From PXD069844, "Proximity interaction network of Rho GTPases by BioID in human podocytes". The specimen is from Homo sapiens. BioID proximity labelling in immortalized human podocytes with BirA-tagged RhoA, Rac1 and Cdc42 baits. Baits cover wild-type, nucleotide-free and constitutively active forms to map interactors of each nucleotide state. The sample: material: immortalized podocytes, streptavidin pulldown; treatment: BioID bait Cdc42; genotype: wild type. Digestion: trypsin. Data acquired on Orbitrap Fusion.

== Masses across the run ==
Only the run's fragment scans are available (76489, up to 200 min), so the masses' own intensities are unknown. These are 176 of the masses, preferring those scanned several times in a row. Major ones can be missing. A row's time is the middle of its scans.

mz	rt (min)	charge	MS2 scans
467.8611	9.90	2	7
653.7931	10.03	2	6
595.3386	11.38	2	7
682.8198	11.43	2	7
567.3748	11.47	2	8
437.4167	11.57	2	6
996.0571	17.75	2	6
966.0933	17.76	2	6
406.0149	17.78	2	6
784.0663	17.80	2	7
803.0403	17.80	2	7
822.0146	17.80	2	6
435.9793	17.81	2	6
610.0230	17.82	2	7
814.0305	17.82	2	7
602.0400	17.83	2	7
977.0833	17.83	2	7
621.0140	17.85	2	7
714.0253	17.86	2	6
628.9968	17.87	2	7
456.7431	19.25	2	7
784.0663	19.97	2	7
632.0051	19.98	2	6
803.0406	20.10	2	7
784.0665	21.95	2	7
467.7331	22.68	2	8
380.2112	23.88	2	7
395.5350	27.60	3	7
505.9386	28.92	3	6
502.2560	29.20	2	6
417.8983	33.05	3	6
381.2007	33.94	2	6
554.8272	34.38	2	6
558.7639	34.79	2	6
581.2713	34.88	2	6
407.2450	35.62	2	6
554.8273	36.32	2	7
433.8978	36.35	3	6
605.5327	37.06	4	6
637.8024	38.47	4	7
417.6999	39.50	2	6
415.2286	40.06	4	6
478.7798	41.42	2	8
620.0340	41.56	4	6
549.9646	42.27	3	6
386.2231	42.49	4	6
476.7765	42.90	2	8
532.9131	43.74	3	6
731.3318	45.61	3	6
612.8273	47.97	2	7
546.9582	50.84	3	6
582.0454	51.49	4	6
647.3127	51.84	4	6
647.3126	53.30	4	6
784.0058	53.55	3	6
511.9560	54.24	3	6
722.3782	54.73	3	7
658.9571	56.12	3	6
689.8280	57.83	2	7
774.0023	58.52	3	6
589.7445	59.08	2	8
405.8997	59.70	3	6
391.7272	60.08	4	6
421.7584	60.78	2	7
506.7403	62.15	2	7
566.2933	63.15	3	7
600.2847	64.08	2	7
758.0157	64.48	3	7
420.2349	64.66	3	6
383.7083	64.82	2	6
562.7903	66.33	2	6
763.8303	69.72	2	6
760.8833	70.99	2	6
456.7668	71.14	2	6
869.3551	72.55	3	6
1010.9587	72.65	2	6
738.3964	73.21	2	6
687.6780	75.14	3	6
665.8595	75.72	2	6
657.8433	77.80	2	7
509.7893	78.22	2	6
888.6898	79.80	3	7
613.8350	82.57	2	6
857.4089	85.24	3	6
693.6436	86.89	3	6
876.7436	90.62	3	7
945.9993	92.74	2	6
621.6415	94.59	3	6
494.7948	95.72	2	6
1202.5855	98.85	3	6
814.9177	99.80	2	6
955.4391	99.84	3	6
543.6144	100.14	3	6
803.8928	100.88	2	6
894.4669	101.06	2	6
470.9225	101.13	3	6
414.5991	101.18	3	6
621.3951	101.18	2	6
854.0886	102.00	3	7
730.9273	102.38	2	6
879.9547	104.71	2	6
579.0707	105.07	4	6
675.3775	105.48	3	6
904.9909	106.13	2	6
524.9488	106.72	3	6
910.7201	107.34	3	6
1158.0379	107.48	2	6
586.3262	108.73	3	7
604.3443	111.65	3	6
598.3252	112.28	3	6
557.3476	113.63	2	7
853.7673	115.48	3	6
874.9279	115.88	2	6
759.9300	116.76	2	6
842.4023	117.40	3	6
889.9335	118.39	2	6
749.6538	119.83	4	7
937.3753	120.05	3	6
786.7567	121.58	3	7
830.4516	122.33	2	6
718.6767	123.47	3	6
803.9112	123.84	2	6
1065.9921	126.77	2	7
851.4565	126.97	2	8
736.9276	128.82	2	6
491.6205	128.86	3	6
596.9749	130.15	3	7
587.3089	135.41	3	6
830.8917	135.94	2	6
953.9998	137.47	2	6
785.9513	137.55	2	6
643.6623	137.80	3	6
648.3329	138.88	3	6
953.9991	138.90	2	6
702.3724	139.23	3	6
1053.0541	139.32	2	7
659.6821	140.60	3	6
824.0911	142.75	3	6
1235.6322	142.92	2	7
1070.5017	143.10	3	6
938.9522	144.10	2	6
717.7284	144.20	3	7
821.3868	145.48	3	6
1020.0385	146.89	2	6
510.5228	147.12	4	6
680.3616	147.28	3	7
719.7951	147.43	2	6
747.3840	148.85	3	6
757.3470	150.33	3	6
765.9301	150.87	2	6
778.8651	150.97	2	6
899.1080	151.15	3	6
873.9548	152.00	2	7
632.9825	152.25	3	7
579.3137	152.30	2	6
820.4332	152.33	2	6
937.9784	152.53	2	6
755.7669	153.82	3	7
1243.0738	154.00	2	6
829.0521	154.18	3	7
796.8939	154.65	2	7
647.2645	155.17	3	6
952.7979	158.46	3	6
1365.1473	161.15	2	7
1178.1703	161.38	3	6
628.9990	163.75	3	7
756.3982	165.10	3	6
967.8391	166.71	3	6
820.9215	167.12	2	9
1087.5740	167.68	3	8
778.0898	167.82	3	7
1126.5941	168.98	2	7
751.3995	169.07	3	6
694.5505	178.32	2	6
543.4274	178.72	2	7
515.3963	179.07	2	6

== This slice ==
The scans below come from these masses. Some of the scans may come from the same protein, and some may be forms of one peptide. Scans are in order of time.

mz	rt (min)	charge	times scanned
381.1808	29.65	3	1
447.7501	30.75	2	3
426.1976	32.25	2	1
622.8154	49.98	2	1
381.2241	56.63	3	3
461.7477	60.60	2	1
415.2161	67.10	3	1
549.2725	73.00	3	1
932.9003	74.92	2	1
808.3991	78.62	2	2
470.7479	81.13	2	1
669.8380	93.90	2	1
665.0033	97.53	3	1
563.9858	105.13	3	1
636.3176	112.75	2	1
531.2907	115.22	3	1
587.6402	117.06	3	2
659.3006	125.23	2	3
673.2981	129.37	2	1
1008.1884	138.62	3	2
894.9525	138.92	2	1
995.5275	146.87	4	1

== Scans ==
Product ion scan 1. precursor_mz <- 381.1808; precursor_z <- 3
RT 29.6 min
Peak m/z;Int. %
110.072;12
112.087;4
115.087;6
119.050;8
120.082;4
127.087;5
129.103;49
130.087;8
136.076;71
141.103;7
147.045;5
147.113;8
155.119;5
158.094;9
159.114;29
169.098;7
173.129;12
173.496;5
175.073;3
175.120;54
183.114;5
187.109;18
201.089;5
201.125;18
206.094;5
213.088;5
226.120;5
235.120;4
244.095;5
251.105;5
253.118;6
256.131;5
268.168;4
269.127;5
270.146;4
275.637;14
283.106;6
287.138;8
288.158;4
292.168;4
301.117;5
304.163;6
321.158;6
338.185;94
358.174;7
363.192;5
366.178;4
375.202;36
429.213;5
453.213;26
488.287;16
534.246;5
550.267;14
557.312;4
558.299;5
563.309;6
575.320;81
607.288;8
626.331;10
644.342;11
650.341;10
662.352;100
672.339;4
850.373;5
First choice: YKNEGPDYR (99%)
Matched peaks:
m/z 112.087: imm R-NH3
m/z 136.076: imm Y
m/z 158.094: y1-NH3
m/z 175.120: y1
m/z 275.637: y4^2
m/z 283.106: internal NEG-H2O
m/z 292.168: b2
m/z 301.117: internal NEG
m/z 321.158: y2-NH3
m/z 338.185: y2
m/z 429.213: internal KNEG
m/z 453.213: y3
m/z 550.267: y4
m/z 607.288: y5
m/z 850.373: y7

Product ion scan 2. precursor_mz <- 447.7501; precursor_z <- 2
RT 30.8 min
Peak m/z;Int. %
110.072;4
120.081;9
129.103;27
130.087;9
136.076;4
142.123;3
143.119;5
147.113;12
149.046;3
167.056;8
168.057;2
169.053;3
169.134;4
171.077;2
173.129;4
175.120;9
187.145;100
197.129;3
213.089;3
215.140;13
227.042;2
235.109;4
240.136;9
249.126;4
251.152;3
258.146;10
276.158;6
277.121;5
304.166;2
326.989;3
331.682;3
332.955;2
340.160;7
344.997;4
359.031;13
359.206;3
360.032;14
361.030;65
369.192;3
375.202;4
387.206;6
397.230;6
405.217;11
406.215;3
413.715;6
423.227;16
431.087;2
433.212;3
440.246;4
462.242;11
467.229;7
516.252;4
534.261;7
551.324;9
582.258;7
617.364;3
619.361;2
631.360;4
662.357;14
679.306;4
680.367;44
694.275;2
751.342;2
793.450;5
First choice: TIEKFEK (99%)
Matched peaks:
m/z 120.081: imm F
m/z 129.103: y1-H2O
m/z 130.087: y1-NH3
m/z 147.113: y1
m/z 187.145: a2
m/z 197.129: b2-H2O
m/z 215.140: b2
m/z 249.126: internal FE-CO
m/z 258.146: y2-H2O
m/z 276.158: y2
m/z 277.121: internal FE
m/z 331.682: y5-H2O^2
m/z 397.230: y6^2
m/z 405.217: y3-H2O
m/z 423.227: y3
m/z 534.261: internal EKFE
m/z 551.324: y4
m/z 662.357: y5-H2O
m/z 680.367: y5
m/z 793.450: y6

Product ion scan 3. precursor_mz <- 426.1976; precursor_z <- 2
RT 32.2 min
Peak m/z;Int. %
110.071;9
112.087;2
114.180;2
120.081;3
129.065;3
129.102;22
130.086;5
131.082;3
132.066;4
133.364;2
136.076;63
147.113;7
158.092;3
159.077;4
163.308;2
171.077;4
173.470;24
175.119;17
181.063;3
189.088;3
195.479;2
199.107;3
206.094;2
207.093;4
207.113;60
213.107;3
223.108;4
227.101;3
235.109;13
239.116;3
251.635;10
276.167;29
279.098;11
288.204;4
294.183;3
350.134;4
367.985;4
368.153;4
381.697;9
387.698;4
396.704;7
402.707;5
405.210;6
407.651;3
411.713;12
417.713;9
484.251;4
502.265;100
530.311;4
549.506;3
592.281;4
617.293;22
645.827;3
First choice: AYDPETR (98%)
Matched peaks:
m/z 112.087: imm R-NH3
m/z 136.076: imm Y
m/z 158.092: y1-NH3
m/z 175.119: y1
m/z 199.107: internal PE-CO
m/z 207.113: a2
m/z 227.101: internal PE
m/z 235.109: b2
m/z 251.635: y4^2
m/z 276.167: y2
m/z 279.098: internal YD
m/z 350.134: b3
m/z 405.210: y3
m/z 484.251: y4-H2O
m/z 502.265: y4
m/z 617.293: y5

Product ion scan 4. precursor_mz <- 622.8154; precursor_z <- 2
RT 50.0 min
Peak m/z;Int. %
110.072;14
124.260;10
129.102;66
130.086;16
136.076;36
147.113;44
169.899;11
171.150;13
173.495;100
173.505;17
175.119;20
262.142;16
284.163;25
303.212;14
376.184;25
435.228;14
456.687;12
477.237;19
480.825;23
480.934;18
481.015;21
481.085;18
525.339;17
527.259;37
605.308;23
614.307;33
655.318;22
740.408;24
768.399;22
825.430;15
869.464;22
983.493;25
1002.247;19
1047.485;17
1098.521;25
First choice: (+27.99)-RQVDQLTNDK (75%)
Matched peaks:
m/z 129.102: y1-H2O
m/z 130.086: y1-NH3
m/z 147.113: y1
m/z 262.142: y2
m/z 376.184: y3
m/z 435.228: b7^2
m/z 477.237: y4
m/z 527.259: b4
m/z 614.307: precursor-NH3^2
m/z 655.318: b5
m/z 740.408: a6
m/z 768.399: b6
m/z 869.464: b7
m/z 983.493: b8
m/z 1098.521: b9

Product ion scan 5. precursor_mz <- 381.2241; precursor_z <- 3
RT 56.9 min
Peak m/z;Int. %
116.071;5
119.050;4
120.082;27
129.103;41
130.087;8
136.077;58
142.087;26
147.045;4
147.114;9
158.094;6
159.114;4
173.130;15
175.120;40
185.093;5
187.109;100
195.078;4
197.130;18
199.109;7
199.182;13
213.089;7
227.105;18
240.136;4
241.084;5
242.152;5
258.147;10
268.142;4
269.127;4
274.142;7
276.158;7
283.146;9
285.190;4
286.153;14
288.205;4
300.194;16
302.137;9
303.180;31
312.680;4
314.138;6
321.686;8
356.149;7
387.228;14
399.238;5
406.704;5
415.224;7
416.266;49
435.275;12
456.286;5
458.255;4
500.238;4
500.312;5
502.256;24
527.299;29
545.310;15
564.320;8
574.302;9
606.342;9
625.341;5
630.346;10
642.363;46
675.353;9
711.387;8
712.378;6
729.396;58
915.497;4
First choice: ILK(+58.01)SPEIQR (75%)
Matched peaks:
m/z 158.094: y1-NH3
m/z 175.120: y1
m/z 199.182: a2
m/z 286.153: y2-NH3
m/z 303.180: y2
m/z 312.680: y5-H2O^2
m/z 314.138: internal SPE
m/z 321.686: y5^2
m/z 387.228: internal LK(+58.01)S
m/z 399.238: y3-NH3
m/z 416.266: y3
m/z 458.255: y7^2
m/z 500.238: internal K(+58.01)SPE
m/z 500.312: b4
m/z 527.299: y4-H2O
m/z 545.310: y4
m/z 625.341: y5-NH3
m/z 642.363: y5
m/z 711.387: y6-H2O
m/z 729.396: y6
m/z 915.497: y7

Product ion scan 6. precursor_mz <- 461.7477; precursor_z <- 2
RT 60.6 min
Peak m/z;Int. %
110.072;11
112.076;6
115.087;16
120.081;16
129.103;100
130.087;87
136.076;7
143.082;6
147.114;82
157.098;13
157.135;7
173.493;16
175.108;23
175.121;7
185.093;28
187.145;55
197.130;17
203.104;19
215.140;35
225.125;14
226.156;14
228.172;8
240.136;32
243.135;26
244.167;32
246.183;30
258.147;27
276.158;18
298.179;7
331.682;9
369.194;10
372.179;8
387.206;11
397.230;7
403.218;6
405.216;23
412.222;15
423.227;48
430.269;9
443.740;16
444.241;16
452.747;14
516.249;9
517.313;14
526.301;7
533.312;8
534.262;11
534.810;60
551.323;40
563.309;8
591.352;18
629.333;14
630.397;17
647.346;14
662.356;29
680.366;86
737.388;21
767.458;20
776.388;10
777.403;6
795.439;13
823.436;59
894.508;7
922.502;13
Compared with scan 2, this peptide measures about 28.00 Da heavier. Recurring here: scan 2's y1, y2, y3, y4, y5 and y6^2. Moved by the same mass: that scan's b2 to 243.135.
First choice: (+27.99)-TIEKFEK (90%)
Matched peaks:
m/z 120.081: imm F
m/z 129.103: y1-H2O
m/z 130.087: y1-NH3
m/z 147.114: y1
m/z 215.140: a2
m/z 225.125: b2-H2O
m/z 243.135: b2
m/z 258.147: y2-H2O
m/z 276.158: y2
m/z 331.682: y5-H2O^2
m/z 372.179: b3
m/z 397.230: y6^2
m/z 405.216: y3-H2O
m/z 423.227: y3
m/z 452.747: precursor-H2O^2
m/z 533.312: y4-H2O
m/z 534.262: internal EKFE
m/z 551.323: y4
m/z 629.333: b5-H2O
m/z 647.346: b5
m/z 662.356: y5-H2O
m/z 680.366: y5
m/z 776.388: b6

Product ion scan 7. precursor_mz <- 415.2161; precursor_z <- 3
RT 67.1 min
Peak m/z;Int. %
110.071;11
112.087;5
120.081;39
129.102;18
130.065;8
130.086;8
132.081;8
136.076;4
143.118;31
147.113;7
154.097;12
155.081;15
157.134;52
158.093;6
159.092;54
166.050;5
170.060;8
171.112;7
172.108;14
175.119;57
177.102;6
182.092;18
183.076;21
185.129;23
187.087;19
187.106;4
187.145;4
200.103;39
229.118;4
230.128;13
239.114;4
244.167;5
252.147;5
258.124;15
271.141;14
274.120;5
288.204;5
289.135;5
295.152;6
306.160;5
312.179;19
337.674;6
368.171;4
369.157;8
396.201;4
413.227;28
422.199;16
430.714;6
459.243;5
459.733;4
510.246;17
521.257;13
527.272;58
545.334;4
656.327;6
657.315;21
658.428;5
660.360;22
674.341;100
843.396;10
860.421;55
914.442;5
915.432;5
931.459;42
First choice: LAQAWFNTHR (99%)
Matched peaks:
m/z 110.071: imm H
m/z 112.087: imm R-NH3
m/z 120.081: imm F
m/z 157.134: a2
m/z 158.093: y1-NH3
m/z 159.092: imm W
m/z 172.108: internal AQ-CO
m/z 175.119: y1
m/z 185.129: b2
m/z 200.103: internal AQ
m/z 230.128: internal AW-CO
m/z 239.114: internal TH
m/z 258.124: internal AW
m/z 271.141: internal AQA
m/z 295.152: y2-NH3
m/z 312.179: y2
m/z 337.674: y5^2
m/z 396.201: y3-NH3
m/z 413.227: y3
m/z 422.199: y6-NH3^2
m/z 430.714: y6^2
m/z 510.246: y4-NH3
m/z 521.257: y8-H2O^2
m/z 527.272: y4
m/z 656.327: y5-H2O
m/z 657.315: y5-NH3
m/z 674.341: y5
m/z 843.396: y6-NH3
m/z 860.421: y6
m/z 931.459: y7

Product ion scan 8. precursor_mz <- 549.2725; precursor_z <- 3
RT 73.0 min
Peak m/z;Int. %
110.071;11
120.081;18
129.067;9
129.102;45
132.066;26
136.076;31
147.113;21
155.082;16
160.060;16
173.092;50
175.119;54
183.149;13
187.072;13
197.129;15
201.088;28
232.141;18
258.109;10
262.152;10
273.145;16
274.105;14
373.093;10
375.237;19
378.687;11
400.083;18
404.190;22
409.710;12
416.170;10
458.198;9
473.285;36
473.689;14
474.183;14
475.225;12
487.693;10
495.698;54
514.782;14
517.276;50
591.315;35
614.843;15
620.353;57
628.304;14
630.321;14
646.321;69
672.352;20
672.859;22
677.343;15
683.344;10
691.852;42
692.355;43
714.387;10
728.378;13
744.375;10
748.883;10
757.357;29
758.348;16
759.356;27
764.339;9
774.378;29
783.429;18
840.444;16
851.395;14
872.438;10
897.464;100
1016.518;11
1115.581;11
First choice: no reliable match

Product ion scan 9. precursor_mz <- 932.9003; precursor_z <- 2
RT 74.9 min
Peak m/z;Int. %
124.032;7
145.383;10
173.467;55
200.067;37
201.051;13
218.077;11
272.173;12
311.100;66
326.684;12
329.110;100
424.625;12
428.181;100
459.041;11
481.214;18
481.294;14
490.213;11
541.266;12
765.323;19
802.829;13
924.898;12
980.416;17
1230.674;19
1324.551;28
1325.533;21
First choice: (+27.99)-DGQVINETSQHHDDLE (40%)
Matched peaks:
m/z 201.051: b2
m/z 311.100: b3-H2O
m/z 329.110: b3
m/z 428.181: b4
m/z 541.266: b5
m/z 765.323: y6
m/z 802.829: b14^2
m/z 980.416: y8
m/z 1324.551: y11

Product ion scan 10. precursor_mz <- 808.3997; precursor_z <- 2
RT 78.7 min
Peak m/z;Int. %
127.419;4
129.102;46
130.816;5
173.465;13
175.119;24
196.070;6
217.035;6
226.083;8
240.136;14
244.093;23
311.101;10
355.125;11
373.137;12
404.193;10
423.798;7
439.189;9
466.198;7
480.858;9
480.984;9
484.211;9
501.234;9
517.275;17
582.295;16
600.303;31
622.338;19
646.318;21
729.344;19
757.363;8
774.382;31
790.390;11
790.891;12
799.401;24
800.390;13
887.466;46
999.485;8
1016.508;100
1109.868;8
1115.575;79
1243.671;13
First choice: (+27.99)-TNEKVELQELNDR (90%)
Matched peaks:
m/z 175.119: y1
m/z 226.083: b2-H2O
m/z 244.093: b2
m/z 355.125: b3-H2O
m/z 373.137: b3
m/z 404.193: y3
m/z 484.211: b4-NH3
m/z 501.234: b4
m/z 517.275: y4
m/z 582.295: b5-H2O
m/z 600.303: b5
m/z 622.338: y10^2
m/z 646.318: y5
m/z 729.344: b6
m/z 774.382: y6
m/z 799.401: precursor-H2O^2
m/z 887.466: y7
m/z 999.485: y8-NH3
m/z 1016.508: y8
m/z 1115.575: y9
m/z 1243.671: y10

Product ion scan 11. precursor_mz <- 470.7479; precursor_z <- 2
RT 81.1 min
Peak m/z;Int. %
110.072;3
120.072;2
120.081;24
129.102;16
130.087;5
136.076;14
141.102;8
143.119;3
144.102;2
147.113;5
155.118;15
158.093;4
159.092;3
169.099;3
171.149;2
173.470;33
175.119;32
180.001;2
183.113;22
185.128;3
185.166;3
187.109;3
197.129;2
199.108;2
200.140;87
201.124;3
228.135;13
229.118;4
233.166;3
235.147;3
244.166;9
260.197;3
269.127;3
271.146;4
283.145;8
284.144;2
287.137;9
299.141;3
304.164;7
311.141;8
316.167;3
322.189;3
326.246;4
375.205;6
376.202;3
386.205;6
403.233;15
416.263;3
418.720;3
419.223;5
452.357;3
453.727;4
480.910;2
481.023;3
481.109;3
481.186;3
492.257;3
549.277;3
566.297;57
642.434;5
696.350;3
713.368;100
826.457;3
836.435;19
First choice: NLFYVER (99%)
Matched peaks:
m/z 120.081: imm F
m/z 136.076: imm Y
m/z 158.093: y1-NH3
m/z 175.119: y1
m/z 200.140: a2
m/z 201.124: internal VE-CO
m/z 228.135: b2
m/z 229.118: internal VE
m/z 283.145: internal FY-CO
m/z 287.137: y2-NH3
m/z 304.164: y2
m/z 311.141: internal FY
m/z 375.205: b3
m/z 386.205: y3-NH3
m/z 403.233: y3
m/z 566.297: y4
m/z 713.368: y5
m/z 826.457: y6

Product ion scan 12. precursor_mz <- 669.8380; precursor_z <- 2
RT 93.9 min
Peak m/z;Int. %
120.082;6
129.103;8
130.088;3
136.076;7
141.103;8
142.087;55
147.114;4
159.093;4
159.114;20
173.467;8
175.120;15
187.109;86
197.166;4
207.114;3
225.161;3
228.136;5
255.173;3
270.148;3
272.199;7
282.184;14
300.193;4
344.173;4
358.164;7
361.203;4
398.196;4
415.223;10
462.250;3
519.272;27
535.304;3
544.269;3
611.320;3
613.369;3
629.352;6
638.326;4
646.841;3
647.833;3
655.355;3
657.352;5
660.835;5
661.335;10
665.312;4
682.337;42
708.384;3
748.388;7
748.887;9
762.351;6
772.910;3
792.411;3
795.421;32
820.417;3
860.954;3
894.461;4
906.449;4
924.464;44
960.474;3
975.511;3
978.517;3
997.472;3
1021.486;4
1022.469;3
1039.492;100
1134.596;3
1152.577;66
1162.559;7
First choice: K(+58.01)LDELYGTWR (75%)
Matched peaks:
m/z 136.076: imm Y
m/z 159.093: imm W
m/z 159.114: a1
m/z 175.120: y1
m/z 272.199: a2
m/z 282.184: b2-H2O
m/z 300.193: b2
m/z 344.173: y2-NH3
m/z 358.164: internal LDE
m/z 361.203: y2
m/z 398.196: b3-NH3
m/z 415.223: b3
m/z 462.250: y3
m/z 519.272: y4
m/z 544.269: b4
m/z 629.352: a5
m/z 657.352: b5
m/z 660.835: precursor-H2O^2
m/z 661.335: precursor-NH3^2
m/z 665.312: y5-NH3
m/z 682.337: y5
m/z 795.421: y6
m/z 820.417: b6
m/z 906.449: y7-H2O
m/z 924.464: y7
m/z 960.474: b8-H2O
m/z 1021.486: y8-H2O
m/z 1022.469: y8-NH3
m/z 1039.492: y8
m/z 1152.577: y9

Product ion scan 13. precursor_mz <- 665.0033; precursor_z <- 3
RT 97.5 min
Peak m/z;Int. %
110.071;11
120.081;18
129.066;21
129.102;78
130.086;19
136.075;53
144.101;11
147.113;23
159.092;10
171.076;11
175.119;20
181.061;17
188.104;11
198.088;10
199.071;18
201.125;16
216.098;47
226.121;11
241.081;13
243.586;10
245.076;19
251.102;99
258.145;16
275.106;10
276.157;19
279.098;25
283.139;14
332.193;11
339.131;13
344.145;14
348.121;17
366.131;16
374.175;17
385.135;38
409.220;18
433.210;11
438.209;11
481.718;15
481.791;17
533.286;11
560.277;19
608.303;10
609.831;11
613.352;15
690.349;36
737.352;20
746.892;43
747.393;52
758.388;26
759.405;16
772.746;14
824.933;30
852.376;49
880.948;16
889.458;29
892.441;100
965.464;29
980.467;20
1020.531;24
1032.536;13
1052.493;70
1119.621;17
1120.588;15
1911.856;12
First choice: TNEGVLC(+58.01)VVKPLNYEEK (99%)
Matched peaks:
m/z 129.102: y1-H2O
m/z 130.086: y1-NH3
m/z 136.075: imm Y
m/z 147.113: y1
m/z 188.104: a2
m/z 198.088: b2-H2O
m/z 199.071: b2-NH3
m/z 216.098: b2
m/z 258.145: y2-H2O
m/z 276.157: y2
m/z 374.175: internal VLC(+58.01)
m/z 385.135: b4-NH3
m/z 438.209: y7-NH3^2
m/z 609.831: y10^2
m/z 690.349: y11^2
m/z 746.892: y12^2
m/z 747.393: y12^2 isotope
m/z 824.933: y14^2
m/z 880.948: y15-NH3^2
m/z 889.458: y15^2
m/z 892.441: y7
m/z 1020.531: y8
m/z 1119.621: y9
Looks chimeric with: DYSLDEFEANK (2+), giving b2 279.098, y3 332.193, b3 366.131, y5 608.303, y7 852.376, y8 965.464, y9 1052.493

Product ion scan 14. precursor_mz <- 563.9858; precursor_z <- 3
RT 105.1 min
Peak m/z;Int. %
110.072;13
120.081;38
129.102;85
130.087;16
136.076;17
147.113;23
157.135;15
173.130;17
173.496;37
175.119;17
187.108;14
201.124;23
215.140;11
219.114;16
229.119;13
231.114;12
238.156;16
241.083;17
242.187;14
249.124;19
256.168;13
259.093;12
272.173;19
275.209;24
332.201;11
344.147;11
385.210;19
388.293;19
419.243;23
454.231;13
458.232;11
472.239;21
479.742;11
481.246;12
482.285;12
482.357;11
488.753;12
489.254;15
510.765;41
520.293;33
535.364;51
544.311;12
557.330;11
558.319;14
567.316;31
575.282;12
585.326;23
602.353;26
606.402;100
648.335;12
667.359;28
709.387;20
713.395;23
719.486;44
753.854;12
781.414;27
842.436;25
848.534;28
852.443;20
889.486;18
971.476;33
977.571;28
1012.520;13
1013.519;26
First choice: no peptide assigned

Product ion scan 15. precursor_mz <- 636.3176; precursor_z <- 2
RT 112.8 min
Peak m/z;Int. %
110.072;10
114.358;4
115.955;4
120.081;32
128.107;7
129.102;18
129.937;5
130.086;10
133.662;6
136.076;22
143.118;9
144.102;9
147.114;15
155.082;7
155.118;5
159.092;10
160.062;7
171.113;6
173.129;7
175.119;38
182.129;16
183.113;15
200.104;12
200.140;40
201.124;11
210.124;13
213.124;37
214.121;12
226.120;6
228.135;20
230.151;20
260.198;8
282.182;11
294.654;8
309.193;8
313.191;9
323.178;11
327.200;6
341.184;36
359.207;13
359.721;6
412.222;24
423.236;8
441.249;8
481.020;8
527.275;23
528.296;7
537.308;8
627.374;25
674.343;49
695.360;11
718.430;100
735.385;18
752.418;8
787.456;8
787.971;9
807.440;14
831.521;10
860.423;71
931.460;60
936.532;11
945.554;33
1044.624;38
Compared with scan 7, the neutral mass is about 27.99 Da heavier. Shared peaks include that scan's y1, y4, y5, y6 and y7. Moved by the same mass: that scan's b2 to 213.124.
First choice: (+27.99)-LAQAWFNTHR (85%)
Matched peaks:
m/z 110.072: imm H
m/z 120.081: imm F
m/z 159.092: imm W
m/z 175.119: y1
m/z 213.124: b2
m/z 313.191: a3
m/z 323.178: b3-H2O
m/z 341.184: b3
m/z 412.222: b4
m/z 527.275: y4
m/z 674.343: y5
m/z 860.423: y6
m/z 931.460: y7

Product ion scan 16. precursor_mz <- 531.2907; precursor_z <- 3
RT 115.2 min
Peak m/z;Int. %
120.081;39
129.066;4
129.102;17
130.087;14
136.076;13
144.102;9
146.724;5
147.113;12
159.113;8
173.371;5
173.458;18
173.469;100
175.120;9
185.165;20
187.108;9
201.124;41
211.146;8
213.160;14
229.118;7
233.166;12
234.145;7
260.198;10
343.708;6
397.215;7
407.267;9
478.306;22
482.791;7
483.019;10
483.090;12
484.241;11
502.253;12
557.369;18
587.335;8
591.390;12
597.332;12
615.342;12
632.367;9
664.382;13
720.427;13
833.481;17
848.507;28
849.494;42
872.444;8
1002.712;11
First choice: K(+58.01)VESLQEEIAFLK (75%)
Matched peaks:
m/z 120.081: imm F
m/z 129.102: y1-H2O
m/z 130.087: y1-NH3
m/z 147.113: y1
m/z 159.113: a1
m/z 260.198: y2
m/z 397.215: b3-H2O
m/z 407.267: y3
m/z 478.306: y4
m/z 484.241: b4-H2O
m/z 502.253: b4
m/z 591.390: y5
m/z 597.332: b5-H2O
m/z 615.342: b5
m/z 720.427: y6
m/z 872.444: b7

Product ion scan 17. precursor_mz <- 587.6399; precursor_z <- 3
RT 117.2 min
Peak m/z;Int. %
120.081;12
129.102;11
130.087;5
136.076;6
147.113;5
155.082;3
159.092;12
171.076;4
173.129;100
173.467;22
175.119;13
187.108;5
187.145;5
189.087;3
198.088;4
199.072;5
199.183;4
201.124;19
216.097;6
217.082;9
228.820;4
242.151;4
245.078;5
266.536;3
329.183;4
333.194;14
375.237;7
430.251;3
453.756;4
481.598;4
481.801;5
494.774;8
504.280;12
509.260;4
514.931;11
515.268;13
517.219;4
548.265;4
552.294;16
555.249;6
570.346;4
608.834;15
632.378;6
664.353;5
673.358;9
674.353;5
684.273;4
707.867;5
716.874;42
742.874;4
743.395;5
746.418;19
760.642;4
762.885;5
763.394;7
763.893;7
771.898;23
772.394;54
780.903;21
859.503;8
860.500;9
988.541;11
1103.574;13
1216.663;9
First choice: SLQSELDEINKELSR (99%)
Matched peaks:
m/z 173.129: a2
m/z 175.119: y1
m/z 189.087: internal SE-CO
m/z 198.088: internal QS-H2O
m/z 199.072: internal SE-H2O
m/z 201.124: b2
m/z 216.097: internal QS
m/z 217.082: internal SE
m/z 242.151: internal LQ
m/z 245.078: internal DE
m/z 329.183: b3
m/z 375.237: y3
m/z 430.251: y7^2
m/z 494.774: y8^2
m/z 504.280: y4
m/z 552.294: y9^2
m/z 608.834: y10^2
m/z 632.378: y5
m/z 664.353: y11-H2O^2
m/z 673.358: y11^2
m/z 707.867: y12-H2O^2
m/z 716.874: y12^2
m/z 746.418: y6
m/z 771.898: y13-H2O^2
m/z 772.394: y13-NH3^2
m/z 780.903: y13^2
m/z 859.503: y7
m/z 988.541: y8
m/z 1103.574: y9
m/z 1216.663: y10

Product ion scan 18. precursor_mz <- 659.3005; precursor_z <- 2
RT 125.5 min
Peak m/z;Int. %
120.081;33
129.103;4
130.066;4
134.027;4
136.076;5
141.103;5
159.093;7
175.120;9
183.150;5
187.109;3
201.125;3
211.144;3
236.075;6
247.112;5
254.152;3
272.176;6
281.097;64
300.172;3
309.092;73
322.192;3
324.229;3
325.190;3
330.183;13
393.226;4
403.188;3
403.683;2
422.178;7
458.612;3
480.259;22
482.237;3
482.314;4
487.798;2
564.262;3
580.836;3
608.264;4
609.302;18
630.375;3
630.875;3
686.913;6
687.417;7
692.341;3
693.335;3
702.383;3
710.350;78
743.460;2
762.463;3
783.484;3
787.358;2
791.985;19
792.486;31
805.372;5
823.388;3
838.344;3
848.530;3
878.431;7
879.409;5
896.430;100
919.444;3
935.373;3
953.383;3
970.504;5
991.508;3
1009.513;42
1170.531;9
First choice: FC(+58.01)IWTESAFR (99%)
Matched peaks:
m/z 120.081: imm F
m/z 159.093: imm W
m/z 175.120: y1
m/z 272.176: internal IW-CO
m/z 281.097: a2
m/z 300.172: internal IW
m/z 309.092: b2
m/z 322.192: y2
m/z 393.226: y3
m/z 422.178: b3
m/z 480.259: y4
m/z 609.302: y5
m/z 692.341: y6-H2O
m/z 710.350: y6
m/z 838.344: b6
m/z 879.409: y7-NH3
m/z 896.430: y7
m/z 991.508: y8-H2O
m/z 1009.513: y8
m/z 1170.531: y9

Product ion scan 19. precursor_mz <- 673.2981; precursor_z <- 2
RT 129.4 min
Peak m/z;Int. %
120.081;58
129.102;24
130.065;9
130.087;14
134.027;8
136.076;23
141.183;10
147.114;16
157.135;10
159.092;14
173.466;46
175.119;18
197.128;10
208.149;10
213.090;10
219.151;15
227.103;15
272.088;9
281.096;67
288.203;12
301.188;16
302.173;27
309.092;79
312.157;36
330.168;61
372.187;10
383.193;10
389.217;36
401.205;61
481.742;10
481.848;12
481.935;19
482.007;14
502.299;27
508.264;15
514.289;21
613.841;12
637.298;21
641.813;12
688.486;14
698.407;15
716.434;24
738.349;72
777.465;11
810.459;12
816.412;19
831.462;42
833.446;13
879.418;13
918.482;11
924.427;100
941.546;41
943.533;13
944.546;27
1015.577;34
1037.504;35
Compared with scan 18, this peptide measures about 28.00 Da heavier. Recurring here: scan 18's b2 and y1. Moved by the same mass: that scan's y4 to 508.264, y5 to 637.298, y6 to 738.349, y7 to 924.427, y8 to 1037.504.
First choice: FC(+58.01)IWTES(+27.99)AFR (85%)
Matched peaks:
m/z 120.081: imm F
m/z 159.092: imm W
m/z 175.119: y1
m/z 281.096: a2
m/z 309.092: b2
m/z 508.264: y4
m/z 637.298: y5
m/z 738.349: y6
m/z 924.427: y7
m/z 1037.504: y8

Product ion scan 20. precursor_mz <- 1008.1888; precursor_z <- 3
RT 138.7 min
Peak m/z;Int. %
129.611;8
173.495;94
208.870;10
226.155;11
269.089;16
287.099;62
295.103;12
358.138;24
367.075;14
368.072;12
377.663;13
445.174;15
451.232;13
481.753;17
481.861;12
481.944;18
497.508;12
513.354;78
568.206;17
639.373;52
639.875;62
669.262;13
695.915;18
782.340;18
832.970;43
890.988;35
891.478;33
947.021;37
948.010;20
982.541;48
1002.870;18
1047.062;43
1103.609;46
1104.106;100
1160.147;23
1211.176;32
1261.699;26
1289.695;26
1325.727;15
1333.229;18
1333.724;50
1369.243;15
First choice: DGNASGTTLLEALDC(+58.01)ILPPTRPTDKPLR (90%)
Matched peaks:
m/z 226.155: internal KP
m/z 269.089: b3-H2O
m/z 287.099: b3
m/z 358.138: b4
m/z 445.174: b5
m/z 513.354: y4
m/z 639.373: y11^2
m/z 639.875: y11^2 isotope
m/z 695.915: y12^2
m/z 832.970: y14^2
m/z 947.021: y16^2
m/z 982.541: y17^2
m/z 1047.062: y18^2
m/z 1103.609: y19^2
m/z 1104.106: y19^2 isotope
m/z 1160.147: y20^2
m/z 1289.695: y23^2
m/z 1333.229: y24^2
m/z 1333.724: y24^2 isotope

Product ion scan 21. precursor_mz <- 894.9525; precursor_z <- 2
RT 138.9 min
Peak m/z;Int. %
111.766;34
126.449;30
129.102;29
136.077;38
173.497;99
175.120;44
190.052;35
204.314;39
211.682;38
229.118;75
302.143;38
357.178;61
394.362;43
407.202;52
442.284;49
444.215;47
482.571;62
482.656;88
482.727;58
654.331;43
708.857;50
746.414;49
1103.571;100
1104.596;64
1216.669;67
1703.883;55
Relative to scan 17, this peptide measures about 27.99 Da heavier. Recurring here: that scan's y1, y6, y9 and y10. Moved by the same mass: scan 17's b2 to 229.118, b3 to 357.178.
First choice: (+27.99)-SLQSELDEINKELSR (60%); else S(+27.99)LQSELDEINKELSR (25%)
These differ only in where the modification sits.
Matched peaks for the first candidate:
m/z 175.120: y1
m/z 229.118: b2
m/z 357.178: b3
m/z 444.215: b4
m/z 746.414: y6
m/z 1103.571: y9
m/z 1216.669: y10

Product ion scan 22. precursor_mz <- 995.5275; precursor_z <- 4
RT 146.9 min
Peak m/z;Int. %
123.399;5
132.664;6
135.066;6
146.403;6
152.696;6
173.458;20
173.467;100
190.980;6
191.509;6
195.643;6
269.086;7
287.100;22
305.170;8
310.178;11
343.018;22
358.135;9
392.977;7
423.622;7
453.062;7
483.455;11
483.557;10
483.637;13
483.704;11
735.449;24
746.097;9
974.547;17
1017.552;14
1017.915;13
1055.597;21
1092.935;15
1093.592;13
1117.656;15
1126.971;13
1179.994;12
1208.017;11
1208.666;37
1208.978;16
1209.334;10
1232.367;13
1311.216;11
Against scan 20, this peptide measures about 956.54 Da heavier. Recurring here: scan 20's b3 and b4. Moved by the same mass, divided by the ion's charge: that scan's y11^2 to 1117.656 (y19^2 here), y14^2 to 1311.216 (y22^2 here).
First choice: DGNASGTTLLEALDC(+58.01)ILPPTRPTDKPLRLPLQDVYK (60%)
Matched peaks:
m/z 269.086: b3-H2O
m/z 287.100: b3
m/z 310.178: y2
m/z 358.135: b4
m/z 735.449: y12^2
m/z 1117.656: y19^2
m/z 1311.216: y22^2

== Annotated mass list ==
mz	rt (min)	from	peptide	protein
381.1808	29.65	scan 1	YKNEGPDYR	PLEKHA5
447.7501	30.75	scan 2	TIEKFEK	EEF1A1 (or a close relative)
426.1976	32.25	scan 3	AYDPETR	DSC2 (or a close relative)
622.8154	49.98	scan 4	(+27.99)-RQVDQLTNDK (uncertain)	VIM, if the peptide is right
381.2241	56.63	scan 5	ILK(+58.01)SPEIQR (uncertain)	RPL4, if the peptide is right
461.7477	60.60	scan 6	(+27.99)-TIEKFEK	EEF1A1 (or a close relative)
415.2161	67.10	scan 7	LAQAWFNTHR	CCDC47
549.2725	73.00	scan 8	unlabelled	-
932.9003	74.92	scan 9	(+27.99)-DGQVINETSQHHDDLE (only a guess)	VIM, if the peptide is right
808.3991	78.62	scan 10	(+27.99)-TNEKVELQELNDR	VIM (or a close relative)
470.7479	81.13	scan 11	NLFYVER	DSC2
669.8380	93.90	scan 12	K(+58.01)LDELYGTWR (uncertain)	RPL4, if the peptide is right
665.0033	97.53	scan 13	TNEGVLC(+58.01)VVKPLNYEEK	DSC2
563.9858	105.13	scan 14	unlabelled	-
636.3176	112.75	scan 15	(+27.99)-LAQAWFNTHR	CCDC47
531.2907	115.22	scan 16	K(+58.01)VESLQEEIAFLK (uncertain)	VIM, if the peptide is right
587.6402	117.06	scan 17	SLQSELDEINKELSR	OCLN
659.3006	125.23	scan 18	FC(+58.01)IWTESAFR	RPL4
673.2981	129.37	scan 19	FC(+58.01)IWTES(+27.99)AFR	RPL4
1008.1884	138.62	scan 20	DGNASGTTLLEALDC(+58.01)ILPPTRPTDKPLR	EEF1A1 (or a close relative)
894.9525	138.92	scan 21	(+27.99)-SLQSELDEINKELSR (site uncertain)	OCLN
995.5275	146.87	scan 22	DGNASGTTLLEALDC(+58.01)ILPPTRPTDKPLRLPLQDVYK (uncertain)	EEF1A1 (or a close relative), if the peptide is right

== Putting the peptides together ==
- Scans 2, 6 and 20: 2 peptides of Elongation factor 1-alpha 1 (EEF1A1, P68104). These scans cover residues 38-44 and 220-247 of its 462 residues. Each could also come from a close relative. Scan 22 may belong here too.
- Scans 3, 11 and 13: 3 peptides of Desmocollin-2 (DSC2, Q02487). These scans cover residues 184-190, 412-428 and 495-501 of its 901 residues. 1 of the peptides could also come from a close relative.